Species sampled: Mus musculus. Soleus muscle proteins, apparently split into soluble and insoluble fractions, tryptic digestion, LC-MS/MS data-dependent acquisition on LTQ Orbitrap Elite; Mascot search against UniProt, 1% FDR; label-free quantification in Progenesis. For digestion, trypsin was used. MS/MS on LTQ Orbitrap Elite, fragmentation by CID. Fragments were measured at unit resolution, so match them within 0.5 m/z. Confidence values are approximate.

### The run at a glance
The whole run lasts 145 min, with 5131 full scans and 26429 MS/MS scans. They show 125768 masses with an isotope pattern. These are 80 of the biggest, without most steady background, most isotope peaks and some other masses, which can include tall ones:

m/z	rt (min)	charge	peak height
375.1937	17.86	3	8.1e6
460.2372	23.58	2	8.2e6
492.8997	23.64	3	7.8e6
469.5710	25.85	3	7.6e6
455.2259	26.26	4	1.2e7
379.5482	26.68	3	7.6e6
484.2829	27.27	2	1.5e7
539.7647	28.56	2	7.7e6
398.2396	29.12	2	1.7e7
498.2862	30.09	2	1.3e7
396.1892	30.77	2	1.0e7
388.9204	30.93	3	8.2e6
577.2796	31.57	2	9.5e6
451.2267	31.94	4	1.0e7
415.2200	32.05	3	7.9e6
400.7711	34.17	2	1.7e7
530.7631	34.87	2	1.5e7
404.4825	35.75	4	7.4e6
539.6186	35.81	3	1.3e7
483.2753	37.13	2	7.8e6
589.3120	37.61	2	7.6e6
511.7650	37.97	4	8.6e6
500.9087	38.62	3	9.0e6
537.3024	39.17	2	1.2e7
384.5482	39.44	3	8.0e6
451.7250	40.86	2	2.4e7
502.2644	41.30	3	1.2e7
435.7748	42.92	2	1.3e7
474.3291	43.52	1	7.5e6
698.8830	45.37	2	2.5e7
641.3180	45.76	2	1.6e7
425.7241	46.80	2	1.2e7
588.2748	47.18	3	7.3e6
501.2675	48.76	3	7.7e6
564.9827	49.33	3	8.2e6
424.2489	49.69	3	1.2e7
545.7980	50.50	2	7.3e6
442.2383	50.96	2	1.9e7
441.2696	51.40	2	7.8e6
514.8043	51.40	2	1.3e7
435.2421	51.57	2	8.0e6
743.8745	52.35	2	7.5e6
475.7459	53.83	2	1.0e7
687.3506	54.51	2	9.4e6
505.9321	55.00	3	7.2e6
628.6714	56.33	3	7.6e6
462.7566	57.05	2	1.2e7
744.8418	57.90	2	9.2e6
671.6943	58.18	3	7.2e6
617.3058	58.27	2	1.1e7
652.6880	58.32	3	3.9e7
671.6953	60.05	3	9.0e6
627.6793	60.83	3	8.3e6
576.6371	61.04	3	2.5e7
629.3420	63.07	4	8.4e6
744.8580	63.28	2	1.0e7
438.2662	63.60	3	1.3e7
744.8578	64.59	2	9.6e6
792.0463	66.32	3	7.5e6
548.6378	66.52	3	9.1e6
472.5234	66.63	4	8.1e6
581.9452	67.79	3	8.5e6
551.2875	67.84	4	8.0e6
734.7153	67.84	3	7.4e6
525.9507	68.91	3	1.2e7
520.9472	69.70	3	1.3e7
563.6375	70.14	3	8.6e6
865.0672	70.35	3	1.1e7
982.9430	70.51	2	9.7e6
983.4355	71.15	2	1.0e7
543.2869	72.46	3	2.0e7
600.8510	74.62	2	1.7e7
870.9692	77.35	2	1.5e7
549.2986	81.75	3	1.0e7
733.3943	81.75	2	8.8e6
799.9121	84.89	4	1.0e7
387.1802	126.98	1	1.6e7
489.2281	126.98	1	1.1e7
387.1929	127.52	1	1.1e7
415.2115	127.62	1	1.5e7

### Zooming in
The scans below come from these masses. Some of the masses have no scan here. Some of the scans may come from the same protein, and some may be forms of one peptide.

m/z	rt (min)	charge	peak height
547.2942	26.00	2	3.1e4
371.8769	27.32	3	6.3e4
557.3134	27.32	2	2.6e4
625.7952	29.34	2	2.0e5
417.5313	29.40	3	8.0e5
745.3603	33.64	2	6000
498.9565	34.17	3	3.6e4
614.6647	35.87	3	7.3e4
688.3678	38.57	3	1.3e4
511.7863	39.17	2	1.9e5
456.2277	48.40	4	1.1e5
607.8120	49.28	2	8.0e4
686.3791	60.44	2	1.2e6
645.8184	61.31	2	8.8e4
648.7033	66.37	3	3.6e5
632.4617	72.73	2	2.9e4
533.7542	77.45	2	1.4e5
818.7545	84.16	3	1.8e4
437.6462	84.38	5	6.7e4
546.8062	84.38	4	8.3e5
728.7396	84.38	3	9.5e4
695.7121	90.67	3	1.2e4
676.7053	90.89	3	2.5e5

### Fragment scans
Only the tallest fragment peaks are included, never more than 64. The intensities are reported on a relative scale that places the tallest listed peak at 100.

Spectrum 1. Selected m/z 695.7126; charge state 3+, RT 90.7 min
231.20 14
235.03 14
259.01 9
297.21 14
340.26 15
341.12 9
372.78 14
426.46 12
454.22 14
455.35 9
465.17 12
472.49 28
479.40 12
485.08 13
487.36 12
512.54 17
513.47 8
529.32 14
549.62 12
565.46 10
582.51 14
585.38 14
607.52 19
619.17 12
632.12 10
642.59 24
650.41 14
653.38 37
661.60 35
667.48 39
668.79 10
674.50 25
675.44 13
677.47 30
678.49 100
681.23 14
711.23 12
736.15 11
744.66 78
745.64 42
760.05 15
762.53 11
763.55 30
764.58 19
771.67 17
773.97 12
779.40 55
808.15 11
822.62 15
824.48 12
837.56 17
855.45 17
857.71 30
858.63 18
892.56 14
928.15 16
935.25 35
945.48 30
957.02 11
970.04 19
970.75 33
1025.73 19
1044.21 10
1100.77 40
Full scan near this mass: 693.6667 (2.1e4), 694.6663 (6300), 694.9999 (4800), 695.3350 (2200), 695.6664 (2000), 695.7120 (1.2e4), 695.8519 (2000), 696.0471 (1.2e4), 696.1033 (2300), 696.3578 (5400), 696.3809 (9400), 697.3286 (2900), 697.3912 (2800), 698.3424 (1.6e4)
Fragment assignments: y5 at 607.52, y6 +H at 744.66, y7 +L at 857.71, y15 2+ at 928.15, b2 +TE at 231.20, b4 +KL at 472.49, b6 +LE[+57.0215] at 771.67, y9 or b9 at 1100.77, y6 isotope at 745.64, y7 isotope at 858.63
Peptide call: TEKLLE[+57.0215]TIDQLHLEFAK (50%) or TEK[+57.0215]LLETIDQLHLEFAK (15%)
These differ only in where the modification sits.

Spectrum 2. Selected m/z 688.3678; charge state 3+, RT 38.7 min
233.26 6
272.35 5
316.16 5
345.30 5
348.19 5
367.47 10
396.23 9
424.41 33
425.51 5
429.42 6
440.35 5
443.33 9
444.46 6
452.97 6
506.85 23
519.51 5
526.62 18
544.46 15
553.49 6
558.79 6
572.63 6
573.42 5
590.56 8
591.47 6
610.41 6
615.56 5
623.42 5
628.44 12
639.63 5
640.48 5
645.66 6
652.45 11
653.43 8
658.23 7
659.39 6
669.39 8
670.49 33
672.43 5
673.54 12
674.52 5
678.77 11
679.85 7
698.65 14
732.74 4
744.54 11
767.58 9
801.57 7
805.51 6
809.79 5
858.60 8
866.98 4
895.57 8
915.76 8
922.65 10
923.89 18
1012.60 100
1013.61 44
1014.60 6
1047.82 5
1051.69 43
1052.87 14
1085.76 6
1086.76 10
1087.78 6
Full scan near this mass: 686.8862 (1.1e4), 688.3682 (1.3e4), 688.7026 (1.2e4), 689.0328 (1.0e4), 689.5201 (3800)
Fragment assignments: y3 +AVR at 345.30, y5 +AQ at 544.46, y6 +E at 673.54, y7 +A at 744.54, y8 +G at 801.57, y9 +G at 858.60, y11 +PG at 1012.60, y11 2+ at 506.85, b3 +[+57.0215]-RPI at 424.41, b7 at 922.65, b8 +E at 1051.69, b8 2+ at 526.62, b17 2+ at 895.57, b3 isotope at 425.51, y6 isotope at 674.52, y11 isotope at 1013.61, b8 isotope at 1052.87
Peptide call: [+57.0215]-RPIPC[+57.0215]KLEPGGGAEAQAVR (55%) or RPIPC[+57.0215]K[+57.0215]LEPGGGAEAQAVR (10%)
These differ only in where the modification sits.

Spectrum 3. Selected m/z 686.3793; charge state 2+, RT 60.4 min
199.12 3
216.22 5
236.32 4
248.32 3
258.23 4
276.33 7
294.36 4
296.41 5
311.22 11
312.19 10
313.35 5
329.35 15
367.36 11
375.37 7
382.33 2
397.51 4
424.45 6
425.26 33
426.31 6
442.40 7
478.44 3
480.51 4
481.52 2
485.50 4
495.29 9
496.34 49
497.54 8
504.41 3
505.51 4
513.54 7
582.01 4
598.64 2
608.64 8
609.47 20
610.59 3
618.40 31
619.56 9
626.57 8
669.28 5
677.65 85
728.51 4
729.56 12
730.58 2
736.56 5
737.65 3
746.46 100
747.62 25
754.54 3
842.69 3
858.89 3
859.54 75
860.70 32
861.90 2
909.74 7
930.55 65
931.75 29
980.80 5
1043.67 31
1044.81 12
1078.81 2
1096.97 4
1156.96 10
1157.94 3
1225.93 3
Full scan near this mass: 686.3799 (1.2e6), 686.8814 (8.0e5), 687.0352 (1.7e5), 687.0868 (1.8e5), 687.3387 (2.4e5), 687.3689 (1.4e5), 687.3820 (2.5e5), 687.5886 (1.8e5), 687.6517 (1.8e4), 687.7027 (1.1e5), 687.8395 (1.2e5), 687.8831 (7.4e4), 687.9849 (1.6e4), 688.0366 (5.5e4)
Fragment assignments: y2 +EK at 276.33, y3 +V at 375.37, y4 +E at 504.41, y5 +N at 618.40, y6 +Q at 746.46, y7 +I at 859.54, y8 +A at 930.55, y9 +L at 1043.67, b2 +QS at 216.22, b3 +I at 329.35, b4 +L at 442.40, b6 +AI at 626.57, b7 +Q at 754.54, y2-H2O at 258.23, y6-H2O at 728.51, b2-NH3 at 199.12, b3-H2O at 311.22, b4-H2O at 424.45, b4-NH3 at 425.26, b5-H2O at 495.29, b5-NH3 at 496.34, b6-NH3 at 609.47, b7-H2O at 736.56, b10-H2O at 1078.81, a5 at 485.50, parent-H2O 2+ at 677.65, b4-NH3 isotope at 426.31, b5-NH3 isotope at 497.54, b6-NH3 isotope at 610.59, y5 isotope at 619.56, y6 isotope at 747.62, y7 isotope at 860.70, y9 isotope at 1044.81
Peptide call: QSILAIQNEVEK (99%)

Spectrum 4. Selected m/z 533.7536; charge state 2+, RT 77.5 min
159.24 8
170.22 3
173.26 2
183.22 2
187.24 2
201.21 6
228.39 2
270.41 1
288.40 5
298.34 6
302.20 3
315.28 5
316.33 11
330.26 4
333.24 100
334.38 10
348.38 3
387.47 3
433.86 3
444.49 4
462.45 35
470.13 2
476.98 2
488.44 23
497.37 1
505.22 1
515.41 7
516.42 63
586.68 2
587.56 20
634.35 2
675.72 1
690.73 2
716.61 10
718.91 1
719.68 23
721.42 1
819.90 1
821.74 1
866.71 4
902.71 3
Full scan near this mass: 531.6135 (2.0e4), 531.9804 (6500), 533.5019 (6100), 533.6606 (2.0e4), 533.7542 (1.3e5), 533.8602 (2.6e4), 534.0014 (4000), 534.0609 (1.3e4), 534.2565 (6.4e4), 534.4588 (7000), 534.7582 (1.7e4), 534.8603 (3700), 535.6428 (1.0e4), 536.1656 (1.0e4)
Fragment assignments: y2 +WK at 333.24, y3 +E at 462.45, y5 +WA at 719.68, y6 +F at 866.71, y6 2+ at 433.86, b2 +EA at 201.21, b3 +F at 348.38, y2-H2O at 315.28, y2-NH3 at 316.33, y3-H2O at 444.49, y4-H2O at 515.41, b3-H2O at 330.26, b5-H2O at 587.56, b6-H2O at 716.61, b7-H2O at 902.71, b4-H2O or y4-NH3 at 516.42, imm. W at 159.24
Peptide call: EAFWAEWK (60%)

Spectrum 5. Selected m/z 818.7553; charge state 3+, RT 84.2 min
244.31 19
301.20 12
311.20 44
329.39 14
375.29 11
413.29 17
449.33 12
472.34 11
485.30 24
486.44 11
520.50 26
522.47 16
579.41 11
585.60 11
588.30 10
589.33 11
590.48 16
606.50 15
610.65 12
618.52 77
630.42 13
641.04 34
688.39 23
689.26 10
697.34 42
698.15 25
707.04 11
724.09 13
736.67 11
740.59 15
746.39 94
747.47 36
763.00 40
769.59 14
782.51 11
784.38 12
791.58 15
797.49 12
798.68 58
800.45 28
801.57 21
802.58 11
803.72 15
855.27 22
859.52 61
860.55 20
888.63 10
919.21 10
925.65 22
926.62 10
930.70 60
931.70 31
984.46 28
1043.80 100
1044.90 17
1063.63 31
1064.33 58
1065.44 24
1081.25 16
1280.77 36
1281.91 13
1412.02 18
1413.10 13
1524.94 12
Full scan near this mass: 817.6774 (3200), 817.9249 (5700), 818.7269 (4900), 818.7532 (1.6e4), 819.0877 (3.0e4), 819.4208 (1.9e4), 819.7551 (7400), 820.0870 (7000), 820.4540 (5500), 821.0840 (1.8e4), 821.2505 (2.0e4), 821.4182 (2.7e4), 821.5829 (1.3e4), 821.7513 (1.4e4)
Fragment assignments: y3 +VEK at 375.29, y5 +NE at 618.52, y6 +Q at 746.39, y7 +I at 859.52, y8 +A at 930.70, y9 +L at 1043.80, y9 2+ at 522.47, y16 3+ at 610.65, y19 2+ +PEA at 1063.63, b3 +[+43.0058]-ATL at 329.39, b11 2+ at 606.50, b13 +SI at 1412.02, b14 +L at 1524.94, b14 2+ at 763.00, b16 2+ +AI at 855.27, b17 2+ +Q at 919.21, b12-H2O at 1280.77, b12-H2O 2+ at 641.04, b20-H2O 2+ at 1081.25, b15 2+ or b8 at 798.68, y6 isotope at 747.47, y7 isotope at 860.55, y8 isotope at 931.70, y9 isotope at 1044.90, b12-H2O isotope at 1281.91, b13 isotope at 1413.10
Peptide call: [+43.0058]-ATLPEADGERQSILAIQNEVEK (30%)

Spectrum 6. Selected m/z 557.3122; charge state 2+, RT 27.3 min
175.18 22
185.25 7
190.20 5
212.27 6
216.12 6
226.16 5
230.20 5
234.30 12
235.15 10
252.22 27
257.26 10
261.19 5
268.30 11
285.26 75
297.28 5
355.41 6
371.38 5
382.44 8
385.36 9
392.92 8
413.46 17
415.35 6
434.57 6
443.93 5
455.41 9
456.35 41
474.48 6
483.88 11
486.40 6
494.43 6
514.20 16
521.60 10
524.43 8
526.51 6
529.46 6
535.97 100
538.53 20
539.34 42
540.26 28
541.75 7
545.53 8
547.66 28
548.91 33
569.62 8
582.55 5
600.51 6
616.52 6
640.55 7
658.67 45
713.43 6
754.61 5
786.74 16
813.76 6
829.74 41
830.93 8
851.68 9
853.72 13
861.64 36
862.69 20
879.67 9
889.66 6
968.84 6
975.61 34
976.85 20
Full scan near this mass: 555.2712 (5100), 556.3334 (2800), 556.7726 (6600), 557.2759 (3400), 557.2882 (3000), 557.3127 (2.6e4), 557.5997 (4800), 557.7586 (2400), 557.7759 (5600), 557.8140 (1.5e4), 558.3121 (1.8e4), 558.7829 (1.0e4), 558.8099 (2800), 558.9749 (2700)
Fragment assignments: y2 +NK at 261.19, y4 +NV at 474.48, y5 +A at 545.53, y6 +I at 658.67, y7 +K[+43.0058] at 829.74, b2 +FH at 285.26, b3 +K[+43.0058] at 456.35, b4 +I at 569.62, b5 +A at 640.55, b6 +N at 754.61, b7 +V at 853.72, a2 at 257.26, y7 isotope at 830.93
Peptide call: FHK[+43.0058]IANVNK (90%)

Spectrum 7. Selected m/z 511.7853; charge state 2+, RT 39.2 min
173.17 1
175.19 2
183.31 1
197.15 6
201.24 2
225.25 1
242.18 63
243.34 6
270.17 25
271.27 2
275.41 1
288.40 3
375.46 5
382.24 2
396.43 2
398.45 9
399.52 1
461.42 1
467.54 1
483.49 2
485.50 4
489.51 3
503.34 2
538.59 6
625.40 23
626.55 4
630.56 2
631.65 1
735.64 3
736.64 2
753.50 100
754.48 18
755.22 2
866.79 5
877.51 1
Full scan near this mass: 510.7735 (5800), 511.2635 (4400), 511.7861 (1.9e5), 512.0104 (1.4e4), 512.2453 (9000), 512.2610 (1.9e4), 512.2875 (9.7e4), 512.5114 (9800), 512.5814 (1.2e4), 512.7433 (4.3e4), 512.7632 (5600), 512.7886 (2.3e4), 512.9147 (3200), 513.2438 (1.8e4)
Fragment assignments: y1 +R at 175.19, y2 +I at 288.40, y3 +S at 375.46, y4 +Y at 538.59, y5 +S at 625.40, y6 +Q at 753.50, y7 +I at 866.79, b3 +[+57.0215]-VIQ at 398.45, b4 +S at 485.50, b5-H2O at 630.56, a2 at 242.18, b3 isotope at 399.52, y5 isotope at 626.55, b5-H2O isotope at 631.65, y6 isotope at 754.48
Peptide call: [+57.0215]-VIQSYSIR (85%)

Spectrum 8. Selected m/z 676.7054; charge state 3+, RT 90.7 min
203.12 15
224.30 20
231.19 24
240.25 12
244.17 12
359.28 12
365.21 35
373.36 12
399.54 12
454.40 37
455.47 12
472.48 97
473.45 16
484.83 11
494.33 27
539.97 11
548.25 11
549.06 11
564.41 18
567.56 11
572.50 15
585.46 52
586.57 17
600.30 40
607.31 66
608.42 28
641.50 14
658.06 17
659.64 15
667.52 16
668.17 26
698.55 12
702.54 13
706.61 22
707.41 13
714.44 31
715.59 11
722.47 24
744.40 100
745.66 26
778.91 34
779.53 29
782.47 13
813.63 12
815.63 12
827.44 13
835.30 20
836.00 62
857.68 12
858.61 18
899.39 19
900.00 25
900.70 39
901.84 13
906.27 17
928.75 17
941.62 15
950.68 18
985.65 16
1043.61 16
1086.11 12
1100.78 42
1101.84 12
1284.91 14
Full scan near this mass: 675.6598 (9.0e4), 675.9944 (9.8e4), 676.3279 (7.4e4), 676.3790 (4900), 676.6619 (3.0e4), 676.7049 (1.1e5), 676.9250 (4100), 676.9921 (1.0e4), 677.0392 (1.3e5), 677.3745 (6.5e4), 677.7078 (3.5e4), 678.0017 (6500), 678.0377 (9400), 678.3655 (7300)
Fragment assignments: y3 +FAK at 365.21, y4 +E at 494.33, y5 +L at 607.31, y6 +H at 744.40, y7 +L at 857.68, y8 +Q at 985.65, y9 +D at 1100.78, y11 2+ +TI at 658.06, y12 2+ +E at 722.47, y13 2+ +L at 778.91, y15 2+ +KL at 900.00, y15 3+ at 600.30, b2 +TE at 231.19, b3 +K at 359.28, b4 +L at 472.48, b5 +L at 585.46, b6 +E at 714.44, b7 +T at 815.63, b8 +I at 928.75, b9 +D at 1043.61, b11 +QL at 1284.91, b15 2+ at 906.27, b16 2+ +A at 941.62, b4-H2O at 454.40, b12-H2O 2+ at 702.54, a2 at 203.12, b4-H2O isotope at 455.47, b4 isotope at 473.45, y5 isotope at 608.42, b6 isotope at 715.59, y9 isotope at 1101.84
Peptide call: TEKLLETIDQLHLEFAK (99%)

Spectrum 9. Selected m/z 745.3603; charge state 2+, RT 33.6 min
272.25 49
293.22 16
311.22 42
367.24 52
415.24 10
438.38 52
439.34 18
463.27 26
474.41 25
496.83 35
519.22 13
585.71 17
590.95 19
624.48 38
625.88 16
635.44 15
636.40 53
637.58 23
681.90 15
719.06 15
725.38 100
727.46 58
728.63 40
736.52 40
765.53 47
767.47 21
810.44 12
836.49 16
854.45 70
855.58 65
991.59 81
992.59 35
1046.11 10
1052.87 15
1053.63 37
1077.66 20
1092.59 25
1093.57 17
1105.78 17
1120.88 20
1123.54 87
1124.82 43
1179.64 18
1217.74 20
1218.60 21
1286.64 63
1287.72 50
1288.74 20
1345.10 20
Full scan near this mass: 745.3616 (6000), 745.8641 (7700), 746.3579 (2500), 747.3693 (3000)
Fragment assignments: y3 +YGK at 367.24, y4 +A at 438.38, y5 +W at 624.48, y6 +T at 725.38, y7 +E at 854.45, y8 +H at 991.59, y9 +T at 1092.59, y10 +S at 1179.64, y11 2+ +A at 625.88, b3 +[-17.0265]-QKA at 311.22, b6 +STH at 636.40, b7 +E at 765.53, b10 +TWA at 1123.54, b11 +Y at 1286.64, y7-H2O at 836.49, b3-H2O at 293.22, parent-H2O 2+ at 736.52, y4 isotope at 439.34, b6 isotope at 637.58, y8 isotope at 992.59, y9 isotope at 1093.57, b11 isotope at 1287.72
Peptide call: [-17.0265]-QKASTHETWAYGK (99%)

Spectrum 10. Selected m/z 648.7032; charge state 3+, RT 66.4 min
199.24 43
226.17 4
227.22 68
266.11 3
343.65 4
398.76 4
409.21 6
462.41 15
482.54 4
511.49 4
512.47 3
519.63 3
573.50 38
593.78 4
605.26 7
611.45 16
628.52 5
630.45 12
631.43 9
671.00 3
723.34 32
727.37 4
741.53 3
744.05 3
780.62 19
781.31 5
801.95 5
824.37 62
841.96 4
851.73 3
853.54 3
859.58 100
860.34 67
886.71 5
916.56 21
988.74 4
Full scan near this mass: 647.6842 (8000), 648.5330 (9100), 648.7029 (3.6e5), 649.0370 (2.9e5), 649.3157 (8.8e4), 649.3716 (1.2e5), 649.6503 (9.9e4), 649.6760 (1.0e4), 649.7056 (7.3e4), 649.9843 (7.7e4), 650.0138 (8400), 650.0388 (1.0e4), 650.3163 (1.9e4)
Fragment assignments: y4 at 573.50, y7 +LAE at 886.71, y10 2+ +PYI at 630.45, y11 2+ +K[+57.0215] at 723.34, y12 2+ +D at 780.62, y13 2+ +S at 824.37, y14 2+ +A at 859.58, y15 3+ +L at 611.45, b2 +IL at 227.22, a2 at 199.24
Peptide call: ILASDK[+57.0215]PYILAEELRR (35%)

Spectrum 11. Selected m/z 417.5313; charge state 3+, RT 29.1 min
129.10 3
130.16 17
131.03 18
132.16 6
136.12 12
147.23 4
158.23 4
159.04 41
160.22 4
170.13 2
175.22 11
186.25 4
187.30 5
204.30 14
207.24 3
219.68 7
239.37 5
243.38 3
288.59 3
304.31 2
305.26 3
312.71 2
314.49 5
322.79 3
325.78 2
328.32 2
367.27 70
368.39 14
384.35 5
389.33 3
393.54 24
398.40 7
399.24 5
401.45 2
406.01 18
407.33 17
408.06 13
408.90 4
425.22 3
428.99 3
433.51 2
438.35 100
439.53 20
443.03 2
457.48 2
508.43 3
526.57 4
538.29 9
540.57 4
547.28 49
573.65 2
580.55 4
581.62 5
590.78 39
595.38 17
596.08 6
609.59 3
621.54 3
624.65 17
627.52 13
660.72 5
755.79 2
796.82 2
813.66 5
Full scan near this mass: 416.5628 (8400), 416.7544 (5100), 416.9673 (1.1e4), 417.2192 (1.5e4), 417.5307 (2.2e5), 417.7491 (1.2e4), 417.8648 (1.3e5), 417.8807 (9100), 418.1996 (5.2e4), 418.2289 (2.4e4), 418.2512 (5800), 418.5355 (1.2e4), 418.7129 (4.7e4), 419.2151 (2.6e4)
Relative to scan 9, the neutral mass is about 239.13 Da lighter. The peaks in common include that scan's y3, y4 and y5.
Fragment assignments: y1 +K at 147.23, y2 +G at 204.30, y3 +Y at 367.27, y4 +A at 438.35, y5 +W at 624.65, b6 at 627.52, b7 2+ +W at 407.33, y1-NH3 at 130.16, y2-H2O at 186.25, a2 or b3 2+ at 131.03, imm. Y at 136.12, y3 isotope at 368.39, y4 isotope at 439.53
Peptide call: ASTHETWAYGK (99%)

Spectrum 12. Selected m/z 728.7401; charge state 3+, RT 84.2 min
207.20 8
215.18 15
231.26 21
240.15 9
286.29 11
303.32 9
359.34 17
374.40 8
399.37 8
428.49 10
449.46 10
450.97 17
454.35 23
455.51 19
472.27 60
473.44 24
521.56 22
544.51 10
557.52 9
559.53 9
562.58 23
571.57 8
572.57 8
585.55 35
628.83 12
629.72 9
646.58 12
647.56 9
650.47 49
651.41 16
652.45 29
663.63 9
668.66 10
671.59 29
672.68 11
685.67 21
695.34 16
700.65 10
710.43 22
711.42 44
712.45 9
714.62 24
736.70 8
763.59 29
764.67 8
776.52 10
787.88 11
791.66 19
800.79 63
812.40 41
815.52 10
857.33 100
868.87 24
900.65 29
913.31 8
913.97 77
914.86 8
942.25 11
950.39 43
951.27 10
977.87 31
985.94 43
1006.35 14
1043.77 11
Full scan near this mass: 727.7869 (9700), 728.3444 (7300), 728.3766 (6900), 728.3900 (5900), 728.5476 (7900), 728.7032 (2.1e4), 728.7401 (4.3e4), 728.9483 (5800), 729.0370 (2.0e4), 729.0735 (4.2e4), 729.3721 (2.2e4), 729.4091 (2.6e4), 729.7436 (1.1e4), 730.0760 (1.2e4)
Compared with scan 8, this peptide measures about 156.10 Da heavier. Shared peaks include that scan's b2, b3, b4, b5, b6, b7 and b9. Moved by the same mass, divided by the ion's charge: that scan's y3 to 521.56 (y4 here), y4 to 650.47 (y5 here), y5 to 763.59 (y6 here), y6 to 900.65 (y7 here), y12 2+ to 800.79 (y13 2+ here).
Fragment assignments: y2 +KR at 303.32, y3 +A at 374.40, y4 +F at 521.56, y5 +E at 650.47, y6 +L at 763.59, y7 +H at 900.65, y7 2+ at 450.97, y9 2+ +QL at 571.57, y11 2+ +ID at 685.67, y13 2+ +ET at 800.79, y14 2+ +L at 857.33, y15 2+ +L at 913.97, y16 2+ +K at 977.87, b2 +TE at 231.26, b3 +K at 359.34, b4 +L at 472.27, b5 +L at 585.55, b6 +E at 714.62, b7 +T at 815.52, b9 +ID at 1043.77, b12 2+ +QLH at 711.42, y2-NH3 at 286.29, a5 at 557.52, b4 isotope at 473.44, y5 isotope at 651.41, y6 isotope at 764.67
Peptide call: TEKLLETIDQLHLEFAKR (99%)

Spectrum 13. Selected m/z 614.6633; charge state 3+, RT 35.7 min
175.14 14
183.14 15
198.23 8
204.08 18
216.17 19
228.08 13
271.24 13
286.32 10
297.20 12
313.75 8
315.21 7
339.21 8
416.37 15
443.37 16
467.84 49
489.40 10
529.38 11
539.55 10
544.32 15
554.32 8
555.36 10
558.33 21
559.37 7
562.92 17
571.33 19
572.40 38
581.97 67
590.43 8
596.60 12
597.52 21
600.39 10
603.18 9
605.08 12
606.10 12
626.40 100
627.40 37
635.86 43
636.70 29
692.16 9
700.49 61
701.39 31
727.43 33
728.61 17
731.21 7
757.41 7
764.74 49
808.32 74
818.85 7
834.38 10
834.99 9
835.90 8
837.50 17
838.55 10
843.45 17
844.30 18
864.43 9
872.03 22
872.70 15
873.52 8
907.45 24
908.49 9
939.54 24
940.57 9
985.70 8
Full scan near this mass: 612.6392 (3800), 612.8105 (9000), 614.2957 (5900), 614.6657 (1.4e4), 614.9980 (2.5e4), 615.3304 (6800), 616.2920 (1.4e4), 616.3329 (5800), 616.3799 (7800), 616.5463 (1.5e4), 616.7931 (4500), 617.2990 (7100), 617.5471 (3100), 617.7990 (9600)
Fragment assignments: y1 +R at 175.14, y3 +QL at 416.37, y4 +I at 529.38, y5 +P at 626.40, y5 2+ at 313.75, y6 +T at 727.43, y8 +EE at 985.70, y9 2+ +R at 571.33, y10 2+ +E at 635.86, y11 2+ +E at 700.49, y12 2+ +K at 764.74, y13 2+ +S at 808.32, y14 2+ +A at 843.45, y15 2+ +G at 872.03, y15 3+ at 581.97, b3 +VGA at 228.08, b4 +S at 315.21, b5 +K at 443.37, b6 +E at 572.40, b10 2+ at 558.33, y2-NH3 at 271.24, b4-H2O at 297.20, b6-H2O at 554.32, b6-NH3 at 555.36, b15 2+ or y14-H2O 2+ at 834.38, y5 isotope at 627.40, y6 isotope at 728.61
Peptide call: VGASKEEREETPIQLR (99%)

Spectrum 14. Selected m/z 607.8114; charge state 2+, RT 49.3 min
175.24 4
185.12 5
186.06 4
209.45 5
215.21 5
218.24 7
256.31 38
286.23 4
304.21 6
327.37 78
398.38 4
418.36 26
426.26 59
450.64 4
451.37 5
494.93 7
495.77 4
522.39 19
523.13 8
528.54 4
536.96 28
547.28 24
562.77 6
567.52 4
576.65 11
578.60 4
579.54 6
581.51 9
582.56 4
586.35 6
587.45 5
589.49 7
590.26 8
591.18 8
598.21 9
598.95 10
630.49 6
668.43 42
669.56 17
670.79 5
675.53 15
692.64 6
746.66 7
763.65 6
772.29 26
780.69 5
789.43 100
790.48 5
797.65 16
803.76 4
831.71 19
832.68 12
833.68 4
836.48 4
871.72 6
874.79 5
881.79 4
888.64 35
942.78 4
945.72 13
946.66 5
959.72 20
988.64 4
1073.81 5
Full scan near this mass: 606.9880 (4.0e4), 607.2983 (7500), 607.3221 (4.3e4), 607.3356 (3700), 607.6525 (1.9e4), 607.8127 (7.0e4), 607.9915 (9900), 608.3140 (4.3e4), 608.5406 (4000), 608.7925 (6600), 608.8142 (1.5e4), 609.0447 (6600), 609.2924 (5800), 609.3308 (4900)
Fragment assignments: y1 +R at 175.24, y2 +E at 304.21, y3 +N at 418.36, y4 +E at 547.28, y5 +Q at 675.53, y6 +N at 789.43, y7 +V at 888.64, y8 +A at 959.72, y9 2+ +L at 536.96, b2 +[+43.0058]-VL at 256.31, b3 +A at 327.37, b4 +V at 426.26, b6 +NQ at 668.43, b7 +E at 797.65, y2-H2O at 286.23, b5-H2O at 522.39, a4 at 398.38, parent-H2O 2+ at 598.95, b6 isotope at 669.56, y6 isotope at 790.48
Peptide call: [+43.0058]-VLAVNQENER (90%)

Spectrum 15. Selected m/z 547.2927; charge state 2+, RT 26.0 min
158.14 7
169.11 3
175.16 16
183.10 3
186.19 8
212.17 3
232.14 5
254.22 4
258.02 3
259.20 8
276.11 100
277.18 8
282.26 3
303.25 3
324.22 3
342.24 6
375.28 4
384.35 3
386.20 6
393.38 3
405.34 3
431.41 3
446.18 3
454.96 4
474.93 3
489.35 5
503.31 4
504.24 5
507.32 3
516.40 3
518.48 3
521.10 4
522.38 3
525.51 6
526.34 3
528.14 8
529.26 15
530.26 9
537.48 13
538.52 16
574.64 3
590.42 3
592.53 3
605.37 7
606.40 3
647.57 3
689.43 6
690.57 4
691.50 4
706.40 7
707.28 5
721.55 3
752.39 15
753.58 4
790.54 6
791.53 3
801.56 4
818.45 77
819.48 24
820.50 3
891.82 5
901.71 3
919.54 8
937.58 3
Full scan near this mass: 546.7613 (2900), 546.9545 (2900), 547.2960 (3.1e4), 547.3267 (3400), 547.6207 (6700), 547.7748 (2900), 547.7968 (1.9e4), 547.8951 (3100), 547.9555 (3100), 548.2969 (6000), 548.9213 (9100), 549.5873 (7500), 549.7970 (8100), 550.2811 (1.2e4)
Fragment assignments: y1 +R at 175.16, y2 +T at 276.11, y3 +E at 405.34, y4 +V at 504.24, y5 +T at 605.37, y6 +F at 752.39, b2 +AN at 186.19, b3 +R at 342.24, b4 +F at 489.35, b5 +T at 590.42, b6 +V at 689.43, b7 +E at 818.45, b8 +T at 919.54, y2-NH3 at 259.20, b2-NH3 at 169.11, b3-H2O at 324.22, parent-H2O 2+ at 538.52, y5 isotope at 606.40, y6 isotope at 753.58, b7 isotope at 819.48
Peptide call: ANRFTVETR (99%)

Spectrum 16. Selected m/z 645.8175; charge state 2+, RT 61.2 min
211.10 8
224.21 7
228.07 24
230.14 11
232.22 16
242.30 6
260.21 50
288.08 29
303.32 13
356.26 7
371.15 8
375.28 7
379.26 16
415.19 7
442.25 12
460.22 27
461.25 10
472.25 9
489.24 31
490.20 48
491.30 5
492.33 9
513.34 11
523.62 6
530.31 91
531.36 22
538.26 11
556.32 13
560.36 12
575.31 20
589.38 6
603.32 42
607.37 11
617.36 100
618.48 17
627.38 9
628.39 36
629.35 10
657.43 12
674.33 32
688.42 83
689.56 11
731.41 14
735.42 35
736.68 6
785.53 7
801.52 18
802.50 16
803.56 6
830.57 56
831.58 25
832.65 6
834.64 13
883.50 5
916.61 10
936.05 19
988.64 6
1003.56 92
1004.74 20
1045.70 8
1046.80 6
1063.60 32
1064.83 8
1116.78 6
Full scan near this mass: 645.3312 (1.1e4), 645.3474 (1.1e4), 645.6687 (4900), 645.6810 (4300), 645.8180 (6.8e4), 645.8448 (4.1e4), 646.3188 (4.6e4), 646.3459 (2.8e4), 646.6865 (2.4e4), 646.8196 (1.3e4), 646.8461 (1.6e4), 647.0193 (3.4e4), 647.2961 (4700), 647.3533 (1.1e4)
Fragment assignments: y2 +QR at 303.32, y3 +W at 489.24, y4 +A at 560.36, y5 +G at 617.36, y6 +A at 688.42, y7 +I at 801.52, y8 +D at 916.61, y9 +S at 1003.56, b2 +[+57.0215]-MV at 288.08, b3 +S at 375.28, b4 +D at 490.20, b5 +I at 603.32, b6 +A at 674.33, b7 +G at 731.41, b9 +AW at 988.64, a2 at 260.21, a5 at 575.31, b4-H2O or y3-NH3 at 472.25, b4 isotope at 491.30, y5 isotope at 618.48, y6 isotope at 689.56, y9 isotope at 1004.74
Peptide call: [+57.0215]-MVSDIAGAWQR (70%)

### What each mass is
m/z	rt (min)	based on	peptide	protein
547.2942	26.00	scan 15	ANRFTVETR	Flnc
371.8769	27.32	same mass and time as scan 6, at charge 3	FHK[+43.0058]IANVNK	Actn2 (or a close relative)
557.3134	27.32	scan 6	FHK[+43.0058]IANVNK	Actn2 (or a close relative)
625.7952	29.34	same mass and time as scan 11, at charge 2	ASTHETWAYGK	Actn2
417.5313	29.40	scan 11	ASTHETWAYGK	Actn2
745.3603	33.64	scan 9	[-17.0265]-QKASTHETWAYGK	Actn2
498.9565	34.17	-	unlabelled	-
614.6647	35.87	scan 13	VGASKEEREETPIQLR	Tcap
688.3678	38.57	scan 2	[+57.0215]-RPIPC[+57.0215]KLEPGGGAEAQAVR (uncertain)	Flnc, if the peptide is right
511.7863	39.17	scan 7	[+57.0215]-VIQSYSIR	Actn2
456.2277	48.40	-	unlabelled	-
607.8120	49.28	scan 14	[+43.0058]-VLAVNQENER	Actn2
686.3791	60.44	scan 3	QSILAIQNEVEK	Actn2
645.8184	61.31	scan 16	[+57.0215]-MVSDIAGAWQR (uncertain)	Actn2, if the peptide is right
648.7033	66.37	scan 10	ILASDK[+57.0215]PYILAEELRR (only a guess)	Actn2, if the peptide is right
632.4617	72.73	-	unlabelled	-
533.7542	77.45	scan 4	EAFWAEWK (uncertain)	Tcap, if the peptide is right
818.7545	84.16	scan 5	[+43.0058]-ATLPEADGERQSILAIQNEVEK (only a guess)	Actn2, if the peptide is right
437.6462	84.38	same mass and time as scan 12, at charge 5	TEKLLETIDQLHLEFAKR	Actn2
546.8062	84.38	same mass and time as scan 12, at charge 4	TEKLLETIDQLHLEFAKR	Actn2
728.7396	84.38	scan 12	TEKLLETIDQLHLEFAKR	Actn2
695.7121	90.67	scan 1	TEKLLE[+57.0215]TIDQLHLEFAK (only a guess)	Actn2, if the peptide is right
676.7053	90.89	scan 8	TEKLLETIDQLHLEFAK	Actn2

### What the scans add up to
- Scans 3, 6, 7, 8, 9, 11, 12 and 14: 8 peptides of Alpha-actinin-2 (Actn2, Q9JI91). These scans cover residues 94-102, 272-281, 408-420, 507-524 and 573-592 of its 894 residues. 1 of the peptides could also come from a close relative. Scans 1, 5, 10 and 16 may belong here too.